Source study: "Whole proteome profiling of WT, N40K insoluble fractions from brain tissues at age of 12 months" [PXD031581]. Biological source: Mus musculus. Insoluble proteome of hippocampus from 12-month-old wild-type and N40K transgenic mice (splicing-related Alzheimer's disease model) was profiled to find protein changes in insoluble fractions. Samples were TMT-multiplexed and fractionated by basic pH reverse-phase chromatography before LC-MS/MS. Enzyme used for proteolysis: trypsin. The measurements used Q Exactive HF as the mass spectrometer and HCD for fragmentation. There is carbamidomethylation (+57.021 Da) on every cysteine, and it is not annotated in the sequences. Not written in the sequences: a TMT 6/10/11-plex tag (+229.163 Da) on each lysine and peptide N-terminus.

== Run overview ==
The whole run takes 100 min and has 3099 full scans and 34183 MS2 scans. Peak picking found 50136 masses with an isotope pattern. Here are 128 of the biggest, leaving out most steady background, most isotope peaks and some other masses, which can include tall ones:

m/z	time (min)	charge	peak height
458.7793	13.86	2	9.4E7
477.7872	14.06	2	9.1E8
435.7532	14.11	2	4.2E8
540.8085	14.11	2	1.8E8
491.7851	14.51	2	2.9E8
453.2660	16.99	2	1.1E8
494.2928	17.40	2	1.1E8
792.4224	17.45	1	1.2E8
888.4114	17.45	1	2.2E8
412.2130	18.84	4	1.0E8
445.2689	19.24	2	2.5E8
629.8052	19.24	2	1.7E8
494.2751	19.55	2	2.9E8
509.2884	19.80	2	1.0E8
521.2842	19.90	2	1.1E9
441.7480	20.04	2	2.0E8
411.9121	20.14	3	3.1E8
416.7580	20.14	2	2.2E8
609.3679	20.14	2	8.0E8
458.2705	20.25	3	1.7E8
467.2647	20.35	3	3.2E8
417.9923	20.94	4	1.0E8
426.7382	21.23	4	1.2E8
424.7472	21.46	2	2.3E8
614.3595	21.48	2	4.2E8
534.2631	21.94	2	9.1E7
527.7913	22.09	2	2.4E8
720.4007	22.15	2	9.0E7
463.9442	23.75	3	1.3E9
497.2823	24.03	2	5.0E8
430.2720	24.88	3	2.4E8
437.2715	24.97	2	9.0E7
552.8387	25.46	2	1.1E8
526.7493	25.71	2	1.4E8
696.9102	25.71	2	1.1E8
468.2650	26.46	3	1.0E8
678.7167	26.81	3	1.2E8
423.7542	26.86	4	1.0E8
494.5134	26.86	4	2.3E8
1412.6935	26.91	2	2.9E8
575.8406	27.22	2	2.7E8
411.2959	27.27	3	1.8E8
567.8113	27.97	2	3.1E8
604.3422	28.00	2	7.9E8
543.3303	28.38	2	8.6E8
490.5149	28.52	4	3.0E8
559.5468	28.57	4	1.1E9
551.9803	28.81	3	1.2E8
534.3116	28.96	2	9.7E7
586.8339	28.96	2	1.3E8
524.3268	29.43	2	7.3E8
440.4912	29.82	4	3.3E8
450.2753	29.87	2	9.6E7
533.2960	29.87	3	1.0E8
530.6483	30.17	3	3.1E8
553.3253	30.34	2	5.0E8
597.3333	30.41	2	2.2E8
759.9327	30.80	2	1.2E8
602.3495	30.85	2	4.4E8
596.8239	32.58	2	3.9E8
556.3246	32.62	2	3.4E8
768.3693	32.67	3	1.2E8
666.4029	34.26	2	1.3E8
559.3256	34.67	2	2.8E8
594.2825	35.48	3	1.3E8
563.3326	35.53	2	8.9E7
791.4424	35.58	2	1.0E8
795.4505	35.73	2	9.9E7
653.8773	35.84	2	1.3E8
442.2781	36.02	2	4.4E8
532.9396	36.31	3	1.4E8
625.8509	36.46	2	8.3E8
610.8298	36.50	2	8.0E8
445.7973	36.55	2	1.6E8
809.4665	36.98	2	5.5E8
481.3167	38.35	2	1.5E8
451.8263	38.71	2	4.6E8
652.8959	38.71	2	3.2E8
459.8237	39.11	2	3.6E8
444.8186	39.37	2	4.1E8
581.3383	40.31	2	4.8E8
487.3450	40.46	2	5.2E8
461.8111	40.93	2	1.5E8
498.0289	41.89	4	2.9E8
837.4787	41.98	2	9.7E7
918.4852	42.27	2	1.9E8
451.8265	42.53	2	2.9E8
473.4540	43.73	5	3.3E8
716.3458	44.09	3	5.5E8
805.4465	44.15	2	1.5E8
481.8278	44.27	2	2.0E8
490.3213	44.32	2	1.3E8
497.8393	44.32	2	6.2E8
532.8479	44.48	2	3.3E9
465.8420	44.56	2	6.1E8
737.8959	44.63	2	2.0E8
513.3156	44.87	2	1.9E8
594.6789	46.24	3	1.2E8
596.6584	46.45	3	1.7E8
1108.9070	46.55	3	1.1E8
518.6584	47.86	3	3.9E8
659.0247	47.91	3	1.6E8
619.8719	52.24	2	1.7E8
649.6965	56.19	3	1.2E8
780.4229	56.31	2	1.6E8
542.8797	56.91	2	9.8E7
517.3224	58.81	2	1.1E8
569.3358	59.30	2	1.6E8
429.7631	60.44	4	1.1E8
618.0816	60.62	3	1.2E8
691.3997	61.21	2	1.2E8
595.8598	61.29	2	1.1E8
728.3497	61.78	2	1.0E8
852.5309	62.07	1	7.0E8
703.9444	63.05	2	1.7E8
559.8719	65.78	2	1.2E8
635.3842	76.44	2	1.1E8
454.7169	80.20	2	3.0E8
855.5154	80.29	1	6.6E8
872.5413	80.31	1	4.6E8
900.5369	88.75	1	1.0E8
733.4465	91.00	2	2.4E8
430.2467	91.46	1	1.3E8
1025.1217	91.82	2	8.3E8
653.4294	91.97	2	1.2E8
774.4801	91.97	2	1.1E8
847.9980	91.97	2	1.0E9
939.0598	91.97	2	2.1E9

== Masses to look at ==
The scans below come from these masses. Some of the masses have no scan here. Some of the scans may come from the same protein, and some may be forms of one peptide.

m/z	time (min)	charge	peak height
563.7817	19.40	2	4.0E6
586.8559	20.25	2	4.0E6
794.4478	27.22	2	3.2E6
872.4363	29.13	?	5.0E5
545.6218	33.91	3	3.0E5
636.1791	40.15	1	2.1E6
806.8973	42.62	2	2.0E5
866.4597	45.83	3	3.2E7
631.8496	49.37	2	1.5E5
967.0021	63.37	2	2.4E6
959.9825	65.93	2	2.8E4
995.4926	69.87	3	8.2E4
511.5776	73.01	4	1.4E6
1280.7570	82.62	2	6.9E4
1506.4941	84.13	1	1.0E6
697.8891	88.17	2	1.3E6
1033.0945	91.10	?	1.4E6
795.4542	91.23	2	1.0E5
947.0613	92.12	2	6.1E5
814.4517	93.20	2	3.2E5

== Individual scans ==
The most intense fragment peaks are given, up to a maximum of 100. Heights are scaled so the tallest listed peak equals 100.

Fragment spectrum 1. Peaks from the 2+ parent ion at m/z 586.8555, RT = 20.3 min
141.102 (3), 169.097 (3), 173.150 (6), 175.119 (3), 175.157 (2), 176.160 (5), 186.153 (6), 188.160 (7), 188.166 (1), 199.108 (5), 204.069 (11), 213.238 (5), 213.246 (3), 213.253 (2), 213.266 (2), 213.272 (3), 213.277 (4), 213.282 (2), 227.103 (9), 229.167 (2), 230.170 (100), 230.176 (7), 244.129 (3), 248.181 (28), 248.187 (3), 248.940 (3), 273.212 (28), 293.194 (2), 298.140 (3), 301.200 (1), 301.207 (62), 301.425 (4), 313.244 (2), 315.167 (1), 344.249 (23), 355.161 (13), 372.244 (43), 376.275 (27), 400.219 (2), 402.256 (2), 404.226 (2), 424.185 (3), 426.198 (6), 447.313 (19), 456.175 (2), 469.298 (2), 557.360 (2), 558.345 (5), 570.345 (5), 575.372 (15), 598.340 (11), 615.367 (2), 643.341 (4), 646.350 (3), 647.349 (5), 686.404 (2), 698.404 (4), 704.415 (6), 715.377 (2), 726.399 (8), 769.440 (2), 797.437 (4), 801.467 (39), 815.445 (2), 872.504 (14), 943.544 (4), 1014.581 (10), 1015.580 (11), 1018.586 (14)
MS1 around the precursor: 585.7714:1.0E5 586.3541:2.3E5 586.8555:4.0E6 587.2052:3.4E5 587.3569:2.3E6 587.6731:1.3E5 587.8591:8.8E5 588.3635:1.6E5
Peak labels: 141.102 = int(AP-CO), 169.097 = int(AP), 199.108 = int(PE-CO), 227.103 = int(PE), 230.170 = whole tag, 273.212 = a1, 298.140 = int(APE), 301.207 = b1, 344.249 = a2, 355.161 = int(PEQ), 372.244 = b2, 376.275 = y1, 426.198 = int(APEQ), 447.313 = y2, 469.298 = b3, 557.360 = y3-H2O, 558.345 = y3-NH3, 570.345 = a4, 575.372 = y3, 598.340 = b4, 686.404 = y4-H2O, 698.404 = a5, 704.415 = y4, 726.399 = b5, 769.440 = a6, 797.437 = b6, 801.467 = y5, 872.504 = y6
Putative peptide: AAPEQAK
Reliability: near certain, 99%
Runners-up: nothing close
From: Centrosomal protein of 170 kDa protein B (Cep170b, Q80U49)

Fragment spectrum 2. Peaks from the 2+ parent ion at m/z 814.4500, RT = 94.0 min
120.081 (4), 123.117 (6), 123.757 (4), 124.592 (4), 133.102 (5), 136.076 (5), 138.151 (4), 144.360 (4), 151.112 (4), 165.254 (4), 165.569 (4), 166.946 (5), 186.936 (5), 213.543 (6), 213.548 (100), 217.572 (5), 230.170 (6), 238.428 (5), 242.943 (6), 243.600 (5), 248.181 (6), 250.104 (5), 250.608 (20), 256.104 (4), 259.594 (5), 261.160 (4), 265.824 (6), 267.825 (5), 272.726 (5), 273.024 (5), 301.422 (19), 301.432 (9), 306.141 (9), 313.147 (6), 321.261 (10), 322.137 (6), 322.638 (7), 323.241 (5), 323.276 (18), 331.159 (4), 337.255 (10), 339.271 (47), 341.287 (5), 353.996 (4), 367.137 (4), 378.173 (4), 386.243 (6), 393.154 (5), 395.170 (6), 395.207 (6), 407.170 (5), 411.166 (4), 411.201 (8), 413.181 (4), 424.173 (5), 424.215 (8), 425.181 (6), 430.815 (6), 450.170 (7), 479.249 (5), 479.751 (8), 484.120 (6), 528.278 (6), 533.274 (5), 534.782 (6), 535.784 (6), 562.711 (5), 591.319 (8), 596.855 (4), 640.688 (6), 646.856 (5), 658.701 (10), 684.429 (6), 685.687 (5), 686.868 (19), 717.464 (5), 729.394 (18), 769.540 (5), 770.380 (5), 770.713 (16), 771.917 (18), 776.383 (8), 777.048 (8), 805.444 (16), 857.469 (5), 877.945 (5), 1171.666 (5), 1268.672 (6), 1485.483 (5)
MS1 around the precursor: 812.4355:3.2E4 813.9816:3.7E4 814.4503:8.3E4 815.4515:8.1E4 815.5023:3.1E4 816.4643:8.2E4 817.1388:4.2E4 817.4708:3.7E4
Peak labels: no assignments
Putative peptide: no confident match

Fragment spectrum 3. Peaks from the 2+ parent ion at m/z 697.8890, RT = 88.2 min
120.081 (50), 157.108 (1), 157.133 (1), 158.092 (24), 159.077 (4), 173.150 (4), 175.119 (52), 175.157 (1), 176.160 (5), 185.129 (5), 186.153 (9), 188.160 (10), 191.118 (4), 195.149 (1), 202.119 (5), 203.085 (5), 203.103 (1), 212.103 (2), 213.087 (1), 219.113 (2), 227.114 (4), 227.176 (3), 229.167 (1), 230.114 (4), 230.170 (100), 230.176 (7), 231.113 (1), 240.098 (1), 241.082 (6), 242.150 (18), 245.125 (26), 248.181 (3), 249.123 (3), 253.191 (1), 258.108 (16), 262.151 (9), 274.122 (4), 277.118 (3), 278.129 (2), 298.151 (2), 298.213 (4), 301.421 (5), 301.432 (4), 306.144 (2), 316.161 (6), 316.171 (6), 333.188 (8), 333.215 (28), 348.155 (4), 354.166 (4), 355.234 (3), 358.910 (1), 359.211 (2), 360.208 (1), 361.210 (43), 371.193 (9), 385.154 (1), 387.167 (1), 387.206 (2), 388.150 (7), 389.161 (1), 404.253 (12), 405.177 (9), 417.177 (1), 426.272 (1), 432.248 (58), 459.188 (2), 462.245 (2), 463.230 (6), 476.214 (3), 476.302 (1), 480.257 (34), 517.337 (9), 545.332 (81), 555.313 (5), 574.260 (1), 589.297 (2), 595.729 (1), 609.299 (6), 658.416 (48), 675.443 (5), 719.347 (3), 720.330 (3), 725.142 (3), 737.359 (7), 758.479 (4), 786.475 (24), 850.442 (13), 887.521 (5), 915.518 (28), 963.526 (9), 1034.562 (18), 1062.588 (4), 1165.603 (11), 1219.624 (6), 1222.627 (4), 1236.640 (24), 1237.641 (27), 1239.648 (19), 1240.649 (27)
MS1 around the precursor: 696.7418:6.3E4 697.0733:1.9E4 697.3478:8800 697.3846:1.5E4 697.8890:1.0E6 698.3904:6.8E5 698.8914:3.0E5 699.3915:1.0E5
Peak labels: 120.081 = immonium F, 157.108 = y1-H2O, 157.133 = int(AL-CO), 158.092 = y1-NH3, 159.077 = int(AS), 175.119 = y1, 185.129 = int(AL), 191.118 = int(FA-CO), 219.113 = int(FA), 227.176 = int(LL), 230.114 = int(QE-CO), 230.170 = whole tag, 240.098 = int(QE-H2O), 242.150 = int(LQ), 245.125 = y2-NH3, 249.123 = int(EF-CO), 258.108 = int(QE), 262.151 = y2, 277.118 = int(EF), 298.213 = int(ALL), 306.144 = int(FAS), 316.161 = y3-NH3, 333.188 = y3, 333.215 = a1, 348.155 = int(EFA), 355.234 = int(LLQ), 361.210 = b1, 371.193 = int(LQE), 387.167 = int(QEF-H2O), 404.253 = a2, 405.177 = int(QEF), 426.272 = int(ALLQ), 432.248 = b2, 462.245 = y4-H2O, 463.230 = y4-NH3, 476.214 = int(QEFA), 480.257 = y4, 517.337 = a3, 545.332 = b3, 609.299 = y5, 658.416 = b4, 719.347 = y6-H2O, 720.330 = y6-NH3, 737.359 = y6, 758.479 = a5, 786.475 = b5, 850.442 = y7, 887.521 = a6, 915.518 = b6, 963.526 = y8, 1034.562 = y9, 1062.588 = b7
Putative peptide: MALLQEFASR
Reliability: near certain, 99%
Runners-up: nothing close
From: Centrosomal protein of 170 kDa protein B (Cep170b, Q80U49)

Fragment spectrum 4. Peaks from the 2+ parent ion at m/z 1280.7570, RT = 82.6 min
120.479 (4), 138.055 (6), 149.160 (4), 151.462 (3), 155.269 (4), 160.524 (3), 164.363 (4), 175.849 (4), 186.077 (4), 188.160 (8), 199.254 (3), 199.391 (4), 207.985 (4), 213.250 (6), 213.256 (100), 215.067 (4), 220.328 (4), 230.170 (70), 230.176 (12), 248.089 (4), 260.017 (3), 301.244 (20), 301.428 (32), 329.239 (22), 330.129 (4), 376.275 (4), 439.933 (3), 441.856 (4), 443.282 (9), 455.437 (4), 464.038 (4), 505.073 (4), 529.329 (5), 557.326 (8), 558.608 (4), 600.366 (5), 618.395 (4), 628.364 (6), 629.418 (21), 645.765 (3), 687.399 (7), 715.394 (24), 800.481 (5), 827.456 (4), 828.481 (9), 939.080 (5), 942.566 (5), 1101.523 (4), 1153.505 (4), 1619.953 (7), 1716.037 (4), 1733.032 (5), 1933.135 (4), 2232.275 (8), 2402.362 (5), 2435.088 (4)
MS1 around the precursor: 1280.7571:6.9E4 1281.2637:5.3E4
Peak labels: 230.170 = whole tag, 301.244 = a1, 329.239 = b1, 376.275 = y1, 443.282 = b2, 529.329 = a3, 557.326 = b3, 600.366 = a4, 628.364 = b4, 629.418 = y4, 687.399 = a5, 715.394 = b5, 800.481 = a6, 828.481 = b6, 1619.953 = y13, 1733.032 = y14, 1933.135 = y16, 2232.275 = y19
Putative peptide: VNNASLIGLGYTQ(+0.98)TLRPGVK
Reliability: likely, 75%
Runners-up: nothing close
From: Non-selective voltage-gated ion channel VDAC3 (Vdac3, Q60931), if the peptide is right

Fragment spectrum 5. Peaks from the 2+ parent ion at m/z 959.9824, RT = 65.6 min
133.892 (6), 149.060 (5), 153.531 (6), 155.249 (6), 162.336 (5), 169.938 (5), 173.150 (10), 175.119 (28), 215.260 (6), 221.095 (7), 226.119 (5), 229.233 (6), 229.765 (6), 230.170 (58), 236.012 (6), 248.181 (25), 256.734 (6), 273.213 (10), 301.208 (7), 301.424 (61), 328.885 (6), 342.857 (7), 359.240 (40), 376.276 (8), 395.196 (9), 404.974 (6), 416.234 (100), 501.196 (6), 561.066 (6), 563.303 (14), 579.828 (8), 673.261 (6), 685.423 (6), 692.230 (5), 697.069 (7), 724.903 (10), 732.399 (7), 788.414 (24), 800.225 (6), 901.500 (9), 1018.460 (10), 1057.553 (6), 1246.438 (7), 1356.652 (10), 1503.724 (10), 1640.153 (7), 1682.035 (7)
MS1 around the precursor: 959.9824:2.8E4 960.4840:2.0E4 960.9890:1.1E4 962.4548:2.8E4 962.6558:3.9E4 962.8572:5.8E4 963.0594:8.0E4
Peak labels: 175.119 = y1, 226.119 = int(PAG), 230.170 = whole tag, 273.213 = a1, 301.208 = b1, 359.240 = y3, 416.234 = b2, 563.303 = b3, 788.414 = b6, 901.500 = b7, 1018.460 = y9, 1356.652 = y13, 1503.724 = y14
Putative peptide: ADFPAGIPECGTDALR
Reliability: very likely, 90%
Runners-up: nothing close
From: Valine--tRNA ligase (Vars1, Q9Z1Q9)

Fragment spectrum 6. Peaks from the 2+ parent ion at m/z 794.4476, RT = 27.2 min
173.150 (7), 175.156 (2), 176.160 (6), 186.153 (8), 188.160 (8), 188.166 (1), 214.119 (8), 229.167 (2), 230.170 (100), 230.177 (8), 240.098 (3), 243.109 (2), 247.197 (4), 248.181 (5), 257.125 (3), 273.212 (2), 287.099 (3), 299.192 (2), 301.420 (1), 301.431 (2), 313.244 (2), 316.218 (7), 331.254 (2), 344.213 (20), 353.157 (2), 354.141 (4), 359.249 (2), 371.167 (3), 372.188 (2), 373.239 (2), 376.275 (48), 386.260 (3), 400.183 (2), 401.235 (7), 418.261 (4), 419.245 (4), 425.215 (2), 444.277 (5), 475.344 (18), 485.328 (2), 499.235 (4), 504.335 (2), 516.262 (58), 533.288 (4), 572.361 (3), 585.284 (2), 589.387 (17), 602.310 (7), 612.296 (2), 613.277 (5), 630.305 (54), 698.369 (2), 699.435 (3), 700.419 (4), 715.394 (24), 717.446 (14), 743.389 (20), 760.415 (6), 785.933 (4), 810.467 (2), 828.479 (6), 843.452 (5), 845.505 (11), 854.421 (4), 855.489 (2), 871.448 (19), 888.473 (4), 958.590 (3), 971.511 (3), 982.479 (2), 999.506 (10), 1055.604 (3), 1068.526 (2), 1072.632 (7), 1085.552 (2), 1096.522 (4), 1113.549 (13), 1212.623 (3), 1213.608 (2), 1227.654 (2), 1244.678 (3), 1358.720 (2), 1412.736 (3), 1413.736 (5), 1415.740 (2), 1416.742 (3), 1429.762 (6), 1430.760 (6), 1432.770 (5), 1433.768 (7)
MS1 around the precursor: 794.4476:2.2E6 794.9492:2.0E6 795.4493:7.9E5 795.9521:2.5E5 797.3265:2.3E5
Peak labels: 214.119 = int(NV), 230.170 = whole tag, 243.109 = int(QN), 257.125 = int(QQ), 287.099 = int(GDN), 316.218 = a1, 344.213 = b1, 359.249 = y1-NH3, 371.167 = int(QQN), 373.239 = a2, 376.275 = y1, 400.183 = int(GDNI), 401.235 = b2, 475.344 = y2, 499.235 = b3-NH3, 516.262 = b3, 572.361 = y3-NH3, 589.387 = y3, 602.310 = a4, 612.296 = b4-H2O, 613.277 = b4-NH3, 630.305 = b4, 699.435 = y4-H2O, 700.419 = y4-NH3, 715.394 = a5, 717.446 = y4, 743.389 = b5, 785.933 = p-NH3^2, 828.479 = y5-NH3, 843.452 = a6, 845.505 = y5, 854.421 = b6-NH3, 871.448 = b6, 958.590 = y6, 971.511 = a7, 982.479 = b7-NH3, 999.506 = b7, 1055.604 = y7-NH3, 1072.632 = y7, 1085.552 = a8, 1096.522 = b8-NH3, 1113.549 = b8, 1212.623 = b9, 1227.654 = y9-NH3, 1244.678 = y9
Putative peptide: NGDNIQQNVK
Reliability: near certain, 99%
Runners-up: nothing close
From: High affinity cAMP-specific and IBMX-insensitive 3',5'-cyclic phosphodiesterase 8A (Pde8a, O88502)

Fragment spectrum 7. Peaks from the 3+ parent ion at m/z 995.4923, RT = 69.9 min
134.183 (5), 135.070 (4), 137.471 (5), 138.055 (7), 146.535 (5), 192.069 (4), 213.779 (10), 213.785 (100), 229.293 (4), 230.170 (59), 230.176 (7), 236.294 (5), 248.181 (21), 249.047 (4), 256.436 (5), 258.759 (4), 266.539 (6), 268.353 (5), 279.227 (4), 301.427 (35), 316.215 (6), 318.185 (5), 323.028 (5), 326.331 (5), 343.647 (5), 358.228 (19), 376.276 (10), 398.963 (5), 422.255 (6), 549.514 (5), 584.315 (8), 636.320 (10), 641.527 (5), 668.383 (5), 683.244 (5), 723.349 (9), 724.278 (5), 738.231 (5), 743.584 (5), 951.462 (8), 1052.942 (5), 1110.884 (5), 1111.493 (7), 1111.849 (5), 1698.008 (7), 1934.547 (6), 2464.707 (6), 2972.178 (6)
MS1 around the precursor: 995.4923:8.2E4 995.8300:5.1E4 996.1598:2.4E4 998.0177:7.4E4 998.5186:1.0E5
Peak labels: 230.170 = whole tag, 358.228 = b1, 376.276 = y1, 636.320 = b3, 668.383 = y3, 723.349 = b4, 951.462 = b6, 1111.493 = b7
Putative peptide: QYDSVECPFCDEVTKYEK
Reliability: very likely, 90%
Runners-up: nothing close
From: Cyclin-dependent kinase 9 (Cdk9, Q99J95)

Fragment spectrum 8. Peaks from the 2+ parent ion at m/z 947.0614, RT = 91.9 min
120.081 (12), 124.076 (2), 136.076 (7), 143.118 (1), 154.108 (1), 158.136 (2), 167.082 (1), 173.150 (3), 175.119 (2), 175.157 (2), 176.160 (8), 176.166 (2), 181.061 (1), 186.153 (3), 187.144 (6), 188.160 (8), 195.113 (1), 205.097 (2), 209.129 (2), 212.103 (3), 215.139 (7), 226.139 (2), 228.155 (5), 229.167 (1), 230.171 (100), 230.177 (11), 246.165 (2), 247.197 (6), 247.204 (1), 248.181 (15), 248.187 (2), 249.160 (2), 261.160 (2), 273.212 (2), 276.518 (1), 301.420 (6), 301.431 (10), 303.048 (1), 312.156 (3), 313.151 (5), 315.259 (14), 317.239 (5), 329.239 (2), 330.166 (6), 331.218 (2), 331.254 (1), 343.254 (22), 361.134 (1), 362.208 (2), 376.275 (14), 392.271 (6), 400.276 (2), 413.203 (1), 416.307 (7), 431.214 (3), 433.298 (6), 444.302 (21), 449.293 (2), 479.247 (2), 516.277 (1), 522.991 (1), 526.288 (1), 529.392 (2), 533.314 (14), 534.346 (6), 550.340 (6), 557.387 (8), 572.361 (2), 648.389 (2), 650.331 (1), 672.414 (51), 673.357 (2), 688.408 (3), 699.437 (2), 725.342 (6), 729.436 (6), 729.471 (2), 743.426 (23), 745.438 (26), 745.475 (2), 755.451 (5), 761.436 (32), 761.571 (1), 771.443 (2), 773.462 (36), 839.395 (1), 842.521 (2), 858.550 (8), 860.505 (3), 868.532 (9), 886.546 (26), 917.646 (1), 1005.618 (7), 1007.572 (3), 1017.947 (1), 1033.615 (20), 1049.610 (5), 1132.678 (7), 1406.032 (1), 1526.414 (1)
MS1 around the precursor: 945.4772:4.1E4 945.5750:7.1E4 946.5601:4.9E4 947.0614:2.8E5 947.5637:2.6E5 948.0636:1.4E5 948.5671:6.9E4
Peak labels: 120.081 = immonium F, 187.144 = int(TL-CO), 215.139 = int(TL), 230.171 = whole tag, 261.160 = int(IF), 312.156 = int(TLD-H2O), 315.259 = a1, 330.166 = int(TLD), 343.254 = b1, 362.208 = int(TIF), 376.275 = y1, 416.307 = a2, 431.214 = int(TLDT), 433.298 = y2, 444.302 = b2, 529.392 = a3, 534.346 = y3, 557.387 = b3, 648.389 = y4, 672.414 = b4, 743.426 = y5-H2O, 755.451 = b5-H2O, 761.436 = y5, 773.462 = b5, 858.550 = a6, 860.505 = y6, 868.532 = b6-H2O, 886.546 = b6, 1005.618 = a7, 1007.572 = y7, 1033.615 = b7, 1132.678 = b8
Putative peptide: LTLDTIFVP(+15.99)NTGK
Reliability: very likely, 90%
Runners-up: nothing close
From: Non-selective voltage-gated ion channel VDAC3 (Vdac3, Q60931)

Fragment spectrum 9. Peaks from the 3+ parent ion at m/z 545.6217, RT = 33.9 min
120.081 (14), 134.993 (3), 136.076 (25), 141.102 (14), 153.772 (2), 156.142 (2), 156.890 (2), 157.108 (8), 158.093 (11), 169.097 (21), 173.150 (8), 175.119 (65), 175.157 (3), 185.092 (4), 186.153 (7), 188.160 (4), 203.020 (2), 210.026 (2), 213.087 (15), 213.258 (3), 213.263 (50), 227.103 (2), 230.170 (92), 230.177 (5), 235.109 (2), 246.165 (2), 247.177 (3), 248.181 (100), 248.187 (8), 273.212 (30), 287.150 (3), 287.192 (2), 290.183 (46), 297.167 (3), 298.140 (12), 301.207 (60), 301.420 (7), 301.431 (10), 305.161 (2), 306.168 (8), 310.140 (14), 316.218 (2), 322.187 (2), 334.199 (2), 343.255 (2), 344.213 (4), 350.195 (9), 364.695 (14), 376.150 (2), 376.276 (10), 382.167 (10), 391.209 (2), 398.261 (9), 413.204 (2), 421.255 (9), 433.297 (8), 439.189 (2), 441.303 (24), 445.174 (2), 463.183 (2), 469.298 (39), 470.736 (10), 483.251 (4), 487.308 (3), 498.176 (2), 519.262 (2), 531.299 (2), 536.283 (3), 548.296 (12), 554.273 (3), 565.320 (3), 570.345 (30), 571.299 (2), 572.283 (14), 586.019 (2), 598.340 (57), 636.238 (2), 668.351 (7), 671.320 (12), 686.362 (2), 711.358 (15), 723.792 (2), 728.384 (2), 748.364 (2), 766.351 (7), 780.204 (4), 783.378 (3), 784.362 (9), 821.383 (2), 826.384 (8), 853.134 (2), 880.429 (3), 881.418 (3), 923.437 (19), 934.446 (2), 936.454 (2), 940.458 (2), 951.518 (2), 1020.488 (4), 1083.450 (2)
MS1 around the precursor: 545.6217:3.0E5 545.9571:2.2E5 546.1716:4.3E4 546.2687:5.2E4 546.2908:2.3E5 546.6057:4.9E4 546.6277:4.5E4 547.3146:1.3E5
Peak labels: 120.081 = immonium F, 136.076 = immonium Y, 157.108 = y1-H2O, 158.093 = y1-NH3, 175.119 = y1, 230.170 = whole tag, 273.212 = a1, 298.140 = int(PAE), 301.207 = b1, 310.140 = int(PPD), 364.695 = y5^2, 376.150 = int(PDY), 391.209 = int(SFR), 398.261 = b2, 413.204 = y6-H2O^2, 441.303 = a3, 463.183 = int(PDYS), 469.298 = b3, 470.736 = y7^2, 519.262 = y8^2, 548.296 = y4-NH3, 554.273 = int(YSFR), 565.320 = y4, 570.345 = a4, 598.340 = b4, 711.358 = y5-NH3, 728.384 = y5, 766.351 = int(PDYSFR), 826.384 = y6-NH3, 923.437 = y7-NH3, 940.458 = y7, 1020.488 = y8-NH3
Putative peptide: APAEPPDYSFRR
Reliability: near certain, 99%
Runners-up: nothing close
From: Centrosomal protein of 170 kDa protein B (Cep170b, Q80U49)
Probably mixed in: NPDDVFR (2+), giving 322.187 = y2, 421.255 = y3, 536.283 = y4, 671.320 = b4, 748.364 = y6

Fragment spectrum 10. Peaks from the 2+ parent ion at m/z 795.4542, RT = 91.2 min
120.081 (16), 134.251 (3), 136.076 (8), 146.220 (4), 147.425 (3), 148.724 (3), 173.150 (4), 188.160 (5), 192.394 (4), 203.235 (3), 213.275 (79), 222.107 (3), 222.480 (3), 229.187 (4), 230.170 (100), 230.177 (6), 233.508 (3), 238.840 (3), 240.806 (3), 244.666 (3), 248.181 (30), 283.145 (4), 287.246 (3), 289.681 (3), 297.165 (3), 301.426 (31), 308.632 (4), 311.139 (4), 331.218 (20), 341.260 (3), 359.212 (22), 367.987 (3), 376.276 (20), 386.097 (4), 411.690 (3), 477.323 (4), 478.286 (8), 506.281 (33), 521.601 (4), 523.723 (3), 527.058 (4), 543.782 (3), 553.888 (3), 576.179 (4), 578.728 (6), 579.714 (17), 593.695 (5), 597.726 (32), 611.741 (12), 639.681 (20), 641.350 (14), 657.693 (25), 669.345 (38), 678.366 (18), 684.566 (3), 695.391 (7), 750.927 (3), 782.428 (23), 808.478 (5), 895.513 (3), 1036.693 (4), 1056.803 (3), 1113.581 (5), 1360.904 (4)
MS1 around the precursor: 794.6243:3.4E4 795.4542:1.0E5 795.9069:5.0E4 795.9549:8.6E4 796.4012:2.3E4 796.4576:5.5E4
Peak labels: 120.081 = immonium F, 136.076 = immonium Y, 230.170 = whole tag, 331.218 = a1, 359.212 = b1, 376.276 = y1, 477.323 = y2, 478.286 = a2, 506.281 = b2, 641.350 = a3, 669.345 = b3, 678.366 = y3-NH3, 695.391 = y3, 782.428 = b4, 808.478 = y4, 895.513 = b5, 1113.581 = b6
Putative peptide: EFYILW(+31.99)TK
Reliability: very likely, 90%
Runners-up: nothing close
From: Calpain-2 catalytic subunit (Capn2, O08529)

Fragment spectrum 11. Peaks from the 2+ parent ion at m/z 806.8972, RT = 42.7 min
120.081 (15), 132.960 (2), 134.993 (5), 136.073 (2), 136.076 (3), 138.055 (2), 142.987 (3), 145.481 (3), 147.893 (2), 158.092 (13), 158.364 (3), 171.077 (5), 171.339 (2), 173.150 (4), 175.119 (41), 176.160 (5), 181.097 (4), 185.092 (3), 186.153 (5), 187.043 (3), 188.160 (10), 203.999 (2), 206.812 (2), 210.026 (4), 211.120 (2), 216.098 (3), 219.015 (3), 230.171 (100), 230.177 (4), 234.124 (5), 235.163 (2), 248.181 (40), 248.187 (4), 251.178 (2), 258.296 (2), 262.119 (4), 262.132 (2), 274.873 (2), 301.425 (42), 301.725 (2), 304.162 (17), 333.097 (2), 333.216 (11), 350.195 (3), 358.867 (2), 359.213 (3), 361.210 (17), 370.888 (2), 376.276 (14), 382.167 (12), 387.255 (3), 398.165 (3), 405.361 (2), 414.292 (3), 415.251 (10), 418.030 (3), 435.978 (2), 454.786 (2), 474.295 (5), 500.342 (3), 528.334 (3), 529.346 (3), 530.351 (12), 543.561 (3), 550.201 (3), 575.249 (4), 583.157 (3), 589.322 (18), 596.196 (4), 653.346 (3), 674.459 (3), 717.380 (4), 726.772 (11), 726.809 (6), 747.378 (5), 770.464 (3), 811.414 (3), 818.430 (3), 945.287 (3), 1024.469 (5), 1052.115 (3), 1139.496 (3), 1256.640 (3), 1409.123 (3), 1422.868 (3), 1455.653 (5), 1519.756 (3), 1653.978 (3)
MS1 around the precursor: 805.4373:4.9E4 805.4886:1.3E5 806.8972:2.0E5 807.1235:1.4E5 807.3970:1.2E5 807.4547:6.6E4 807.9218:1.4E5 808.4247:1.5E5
Peak labels: 120.081 = immonium F, 158.092 = y1-NH3, 175.119 = y1, 230.171 = whole tag, 304.162 = y2, 333.216 = a1, 361.210 = b1, 474.295 = b2, 589.322 = b3, 717.380 = b4, 818.430 = b5, 1024.469 = y8, 1139.496 = y9
Putative peptide: MLDQTTNFEER
Reliability: near certain, 99%
Runners-up: nothing close
From: Smoothelin (Smtn, Q921U8)

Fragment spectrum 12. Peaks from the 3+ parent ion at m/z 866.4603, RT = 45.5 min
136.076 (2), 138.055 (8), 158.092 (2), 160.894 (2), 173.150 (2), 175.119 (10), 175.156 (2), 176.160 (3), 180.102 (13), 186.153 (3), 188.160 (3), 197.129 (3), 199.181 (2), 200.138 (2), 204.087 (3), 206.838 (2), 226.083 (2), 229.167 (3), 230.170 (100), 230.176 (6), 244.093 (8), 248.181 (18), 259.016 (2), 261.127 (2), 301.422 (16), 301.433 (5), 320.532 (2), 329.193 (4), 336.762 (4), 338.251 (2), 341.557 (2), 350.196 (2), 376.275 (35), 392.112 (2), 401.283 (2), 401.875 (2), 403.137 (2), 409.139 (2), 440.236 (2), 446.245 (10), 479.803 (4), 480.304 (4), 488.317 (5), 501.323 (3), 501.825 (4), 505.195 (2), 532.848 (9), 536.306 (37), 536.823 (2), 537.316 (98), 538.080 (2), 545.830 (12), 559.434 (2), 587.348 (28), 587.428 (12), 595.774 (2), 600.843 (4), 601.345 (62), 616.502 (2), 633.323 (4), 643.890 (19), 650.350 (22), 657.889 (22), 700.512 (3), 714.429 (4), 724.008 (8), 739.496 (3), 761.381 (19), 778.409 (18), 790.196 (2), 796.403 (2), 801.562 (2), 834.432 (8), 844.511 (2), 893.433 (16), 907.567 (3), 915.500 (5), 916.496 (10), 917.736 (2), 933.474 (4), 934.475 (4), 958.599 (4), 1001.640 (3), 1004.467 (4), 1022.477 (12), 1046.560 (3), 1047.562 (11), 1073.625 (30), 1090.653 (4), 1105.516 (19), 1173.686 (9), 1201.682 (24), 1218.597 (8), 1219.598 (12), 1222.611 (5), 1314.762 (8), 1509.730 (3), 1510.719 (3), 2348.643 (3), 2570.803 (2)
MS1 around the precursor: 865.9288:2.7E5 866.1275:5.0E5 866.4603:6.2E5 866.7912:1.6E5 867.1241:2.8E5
Peak labels: no assignments
Putative peptide: no confident match
Several fragments fit a peptide of similar m/z: KLEEDQIIM(+15.99)EDQNCK (3+), giving 376.275 = y1, 536.306 = y2, 650.350 = y3, 700.512 = b2, 778.409 = y4, 893.433 = y5, 958.599 = b4, 1022.477 = y6, 1073.625 = b5, 1201.682 = b6, 1314.762 = b7

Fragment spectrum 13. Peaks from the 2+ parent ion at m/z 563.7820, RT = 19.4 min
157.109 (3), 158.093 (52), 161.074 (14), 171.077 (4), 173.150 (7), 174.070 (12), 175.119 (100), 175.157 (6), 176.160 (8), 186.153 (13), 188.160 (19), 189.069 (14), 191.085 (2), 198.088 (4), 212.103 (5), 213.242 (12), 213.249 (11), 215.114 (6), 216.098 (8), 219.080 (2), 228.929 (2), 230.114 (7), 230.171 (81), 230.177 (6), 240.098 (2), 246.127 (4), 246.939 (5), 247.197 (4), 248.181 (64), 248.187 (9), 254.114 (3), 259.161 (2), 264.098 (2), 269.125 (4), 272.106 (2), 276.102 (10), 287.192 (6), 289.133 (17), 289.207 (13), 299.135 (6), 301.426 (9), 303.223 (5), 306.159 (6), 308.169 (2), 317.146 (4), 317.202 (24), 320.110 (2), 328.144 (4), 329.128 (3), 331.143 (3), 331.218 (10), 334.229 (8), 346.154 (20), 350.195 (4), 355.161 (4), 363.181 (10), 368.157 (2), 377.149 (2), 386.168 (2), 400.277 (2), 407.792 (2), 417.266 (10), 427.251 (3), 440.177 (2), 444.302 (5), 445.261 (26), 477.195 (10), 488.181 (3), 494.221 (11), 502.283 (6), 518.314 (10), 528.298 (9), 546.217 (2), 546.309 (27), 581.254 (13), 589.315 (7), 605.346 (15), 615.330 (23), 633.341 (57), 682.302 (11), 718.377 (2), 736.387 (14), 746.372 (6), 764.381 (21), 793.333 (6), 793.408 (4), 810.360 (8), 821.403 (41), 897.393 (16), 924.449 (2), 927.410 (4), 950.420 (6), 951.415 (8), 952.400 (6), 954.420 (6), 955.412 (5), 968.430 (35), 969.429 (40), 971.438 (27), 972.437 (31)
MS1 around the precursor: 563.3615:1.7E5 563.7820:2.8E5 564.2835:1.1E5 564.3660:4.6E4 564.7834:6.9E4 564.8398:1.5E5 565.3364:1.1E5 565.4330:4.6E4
Peak labels: 157.109 = y1-H2O, 158.093 = y1-NH3, 161.074 = int(MG-CO), 175.119 = y1, 189.069 = int(MG), 191.085 = int(SM-CO), 212.103 = int(QT-H2O), 219.080 = int(SM), 230.114 = int(QT), 230.171 = whole tag, 276.102 = int(SMG), 289.133 = y2-NH3, 289.207 = a1, 299.135 = int(QTS-H2O), 306.159 = y2, 317.146 = int(QTS), 317.202 = b1, 320.110 = int(MGM), 346.154 = y3-NH3, 363.181 = y3, 377.149 = int(TSMG), 417.266 = a2, 427.251 = b2-H2O, 445.261 = b2, 477.195 = y4-NH3, 494.221 = y4, 518.314 = a3, 528.298 = b3-H2O, 546.309 = b3, 581.254 = y5, 605.346 = a4, 615.330 = b4-H2O, 633.341 = b4, 682.302 = y6, 736.387 = a5, 746.372 = b5-H2O, 764.381 = b5, 793.333 = y7-NH3, 793.408 = a6, 810.360 = y7, 821.403 = b6
Putative peptide: SQTSMGMR
Reliability: near certain, 99%
Runners-up: nothing close
From: Calcium uptake protein 1, mitochondrial (Micu1, Q8VCX5)

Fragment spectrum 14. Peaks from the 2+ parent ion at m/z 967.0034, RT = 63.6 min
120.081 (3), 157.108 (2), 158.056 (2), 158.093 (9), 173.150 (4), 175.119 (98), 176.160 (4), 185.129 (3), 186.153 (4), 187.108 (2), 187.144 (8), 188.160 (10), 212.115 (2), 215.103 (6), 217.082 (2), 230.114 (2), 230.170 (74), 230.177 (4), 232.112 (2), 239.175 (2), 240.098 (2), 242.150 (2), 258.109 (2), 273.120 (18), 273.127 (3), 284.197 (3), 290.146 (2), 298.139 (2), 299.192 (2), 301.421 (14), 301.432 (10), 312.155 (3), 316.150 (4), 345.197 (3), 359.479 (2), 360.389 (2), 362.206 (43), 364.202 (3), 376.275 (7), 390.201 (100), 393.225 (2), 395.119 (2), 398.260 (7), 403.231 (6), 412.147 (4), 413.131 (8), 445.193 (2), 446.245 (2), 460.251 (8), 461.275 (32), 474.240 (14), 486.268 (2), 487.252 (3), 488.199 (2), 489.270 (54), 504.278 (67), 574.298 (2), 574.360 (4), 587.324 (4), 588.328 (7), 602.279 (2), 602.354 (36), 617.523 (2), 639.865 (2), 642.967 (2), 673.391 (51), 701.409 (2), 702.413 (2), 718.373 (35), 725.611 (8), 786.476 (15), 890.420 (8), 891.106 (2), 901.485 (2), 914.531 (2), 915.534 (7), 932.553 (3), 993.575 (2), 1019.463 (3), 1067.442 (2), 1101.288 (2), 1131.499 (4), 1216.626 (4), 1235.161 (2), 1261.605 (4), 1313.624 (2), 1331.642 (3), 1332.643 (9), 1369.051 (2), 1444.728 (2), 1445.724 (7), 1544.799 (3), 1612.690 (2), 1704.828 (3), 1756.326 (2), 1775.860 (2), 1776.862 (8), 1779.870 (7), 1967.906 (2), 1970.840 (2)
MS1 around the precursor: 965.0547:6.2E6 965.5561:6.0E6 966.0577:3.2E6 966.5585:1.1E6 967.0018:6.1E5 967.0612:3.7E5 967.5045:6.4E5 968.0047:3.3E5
Peak labels: 157.108 = y1-H2O, 158.093 = y1-NH3, 175.119 = y1, 185.129 = int(IA), 187.108 = int(DV-CO), 215.103 = int(DV), 217.082 = int(DT), 230.114 = int(QE-CO), 230.170 = whole tag, 240.098 = int(QE-H2O), 242.150 = int(LQ), 258.109 = int(QE), 273.120 = y2-NH3, 284.197 = int(VIA), 290.146 = y2, 298.139 = int(VDT-H2O), 316.150 = int(VDT), 362.206 = a1, 390.201 = b1, 403.231 = y3, 445.193 = int(DTLD), 461.275 = a2, 486.268 = y4-H2O, 487.252 = y4-NH3, 489.270 = b2, 504.278 = y4, 574.360 = a3, 602.279 = y5-NH3, 602.354 = b3, 673.391 = b4, 718.373 = y6, 786.476 = b5, 890.420 = y8, 914.531 = b6, 1019.463 = y9, 1313.624 = y12-H2O, 1331.642 = y12, 1444.728 = y13
Putative peptide: CVIALQEGDVDTLDR
Reliability: near certain, 99%
Runners-up: nothing close
From: Catenin alpha-2 (Ctnna2, Q61301)

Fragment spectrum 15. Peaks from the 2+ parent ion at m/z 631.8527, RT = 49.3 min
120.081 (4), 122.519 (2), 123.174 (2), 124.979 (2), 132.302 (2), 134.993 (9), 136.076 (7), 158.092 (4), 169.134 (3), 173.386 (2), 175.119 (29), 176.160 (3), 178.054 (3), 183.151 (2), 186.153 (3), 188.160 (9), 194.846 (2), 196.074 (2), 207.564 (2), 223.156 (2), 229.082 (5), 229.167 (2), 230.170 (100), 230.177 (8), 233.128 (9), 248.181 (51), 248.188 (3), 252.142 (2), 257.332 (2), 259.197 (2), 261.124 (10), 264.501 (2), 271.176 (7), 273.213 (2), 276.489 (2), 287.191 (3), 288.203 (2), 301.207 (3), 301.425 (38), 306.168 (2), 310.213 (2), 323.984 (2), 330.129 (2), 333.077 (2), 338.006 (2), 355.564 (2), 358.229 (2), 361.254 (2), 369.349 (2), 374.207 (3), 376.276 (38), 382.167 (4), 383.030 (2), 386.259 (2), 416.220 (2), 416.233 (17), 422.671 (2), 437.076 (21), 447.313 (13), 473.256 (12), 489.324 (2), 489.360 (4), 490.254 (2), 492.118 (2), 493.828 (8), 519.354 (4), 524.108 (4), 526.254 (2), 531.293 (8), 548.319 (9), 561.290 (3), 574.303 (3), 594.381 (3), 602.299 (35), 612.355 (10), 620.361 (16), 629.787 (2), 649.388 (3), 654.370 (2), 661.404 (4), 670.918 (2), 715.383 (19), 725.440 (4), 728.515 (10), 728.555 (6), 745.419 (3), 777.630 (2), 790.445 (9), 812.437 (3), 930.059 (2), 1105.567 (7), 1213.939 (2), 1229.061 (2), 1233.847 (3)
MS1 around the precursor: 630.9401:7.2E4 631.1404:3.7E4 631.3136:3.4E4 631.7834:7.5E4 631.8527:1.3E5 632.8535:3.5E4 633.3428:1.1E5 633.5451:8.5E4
Peak labels: 136.076 = immonium Y, 158.092 = y1-NH3, 175.119 = y1, 230.170 = whole tag, 259.197 = a1, 271.176 = y2-NH3, 287.191 = b1, 288.203 = y2, 358.229 = b2, 374.207 = int(LPY), 473.256 = b3, 531.293 = y4-NH3, 548.319 = y4, 574.303 = a4, 602.299 = b4, 661.404 = y5, 715.383 = b5, 790.445 = y6, 812.437 = b6
Putative peptide: GADELPYLR
Reliability: near certain, 99%
Runners-up: nothing close
From: 6-phosphofructo-2-kinase/fructose-2,6-bisphosphatase 2 (Pfkfb2, P70265)

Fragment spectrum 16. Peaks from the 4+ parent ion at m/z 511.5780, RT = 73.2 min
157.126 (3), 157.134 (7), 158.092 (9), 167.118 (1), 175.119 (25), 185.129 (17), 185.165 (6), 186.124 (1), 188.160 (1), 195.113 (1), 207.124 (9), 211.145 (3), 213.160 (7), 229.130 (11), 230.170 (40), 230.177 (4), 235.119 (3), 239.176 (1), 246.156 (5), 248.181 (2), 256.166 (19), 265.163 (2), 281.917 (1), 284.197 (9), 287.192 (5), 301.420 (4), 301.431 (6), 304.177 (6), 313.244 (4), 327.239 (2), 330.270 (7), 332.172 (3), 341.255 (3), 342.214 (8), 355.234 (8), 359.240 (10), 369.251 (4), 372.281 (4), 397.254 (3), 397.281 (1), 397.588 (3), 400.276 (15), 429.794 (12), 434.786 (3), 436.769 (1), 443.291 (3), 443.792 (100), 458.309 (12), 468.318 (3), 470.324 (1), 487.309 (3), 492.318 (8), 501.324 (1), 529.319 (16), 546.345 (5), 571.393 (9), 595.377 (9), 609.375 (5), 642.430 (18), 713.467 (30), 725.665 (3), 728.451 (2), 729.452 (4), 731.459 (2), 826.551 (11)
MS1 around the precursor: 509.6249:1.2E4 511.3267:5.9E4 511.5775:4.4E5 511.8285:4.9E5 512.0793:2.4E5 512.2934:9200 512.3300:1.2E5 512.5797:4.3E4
Peak labels: 157.134 = int(LA-CO), 158.092 = y1-NH3, 167.118 = int(PP-CO), 175.119 = y1, 185.129 = int(LA), 185.165 = int(LV-CO), 195.113 = int(PP), 207.124 = int(PH-CO), 213.160 = int(LV), 229.130 = y2-NH3, 230.170 = whole tag, 235.119 = int(PH), 246.156 = y2, 256.166 = int(LAA), 284.197 = int(ALV), 287.192 = b1, 332.172 = int(PPH), 342.214 = y3-NH3, 355.234 = int(AALV), 359.240 = y3, 369.251 = int(LAAL), 372.281 = a2, 397.281 = int(ALVL), 400.276 = b2, 434.786 = b4-H2O^2, 443.792 = b4^2, 458.309 = y4, 487.309 = int(EK), 492.318 = b5^2, 501.324 = a3, 529.319 = b3, 571.393 = y5, 609.375 = b7^2, 642.430 = y6, 713.467 = y7, 826.551 = y8
Putative peptide: GLEKPPHLAALVLAR
Reliability: near certain, 99%
Runners-up: nothing close
From: N-acylneuraminate cytidylyltransferase (Cmas, Q99KK2)

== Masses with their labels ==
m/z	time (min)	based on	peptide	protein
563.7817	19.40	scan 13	SQTSMGMR	Micu1
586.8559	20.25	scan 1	AAPEQAK	Cep170b
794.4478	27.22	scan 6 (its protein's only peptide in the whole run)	NGDNIQQNVK	Pde8a (rests on one peptide)
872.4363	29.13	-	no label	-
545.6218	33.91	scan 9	APAEPPDYSFRR	Cep170b
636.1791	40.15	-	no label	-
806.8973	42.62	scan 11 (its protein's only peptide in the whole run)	MLDQTTNFEER	Smtn (rests on one peptide)
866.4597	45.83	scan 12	no label	-
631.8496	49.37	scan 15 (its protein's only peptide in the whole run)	GADELPYLR	Pfkfb2 (rests on one peptide)
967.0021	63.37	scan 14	CVIALQEGDVDTLDR	Ctnna2
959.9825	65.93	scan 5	ADFPAGIPECGTDALR	Vars1
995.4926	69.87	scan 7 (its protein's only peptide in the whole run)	QYDSVECPFCDEVTKYEK	Cdk9 (rests on one peptide)
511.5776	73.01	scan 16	GLEKPPHLAALVLAR	Cmas
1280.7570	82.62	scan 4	VNNASLIGLGYTQ(+0.98)TLRPGVK (uncertain)	Vdac3, if the peptide is right
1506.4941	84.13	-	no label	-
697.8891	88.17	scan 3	MALLQEFASR	Cep170b
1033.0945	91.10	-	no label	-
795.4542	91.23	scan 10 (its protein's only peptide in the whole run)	EFYILW(+31.99)TK	Capn2 (rests on one peptide)
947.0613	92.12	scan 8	LTLDTIFVP(+15.99)NTGK	Vdac3
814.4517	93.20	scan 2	no label	-

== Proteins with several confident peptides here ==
- Scans 1, 3 and 9: 3 peptides of Centrosomal protein of 170 kDa protein B (Cep170b, Q80U49). These scans cover residues 210-221, 626-635 and 1143-1149 of its 1574 residues.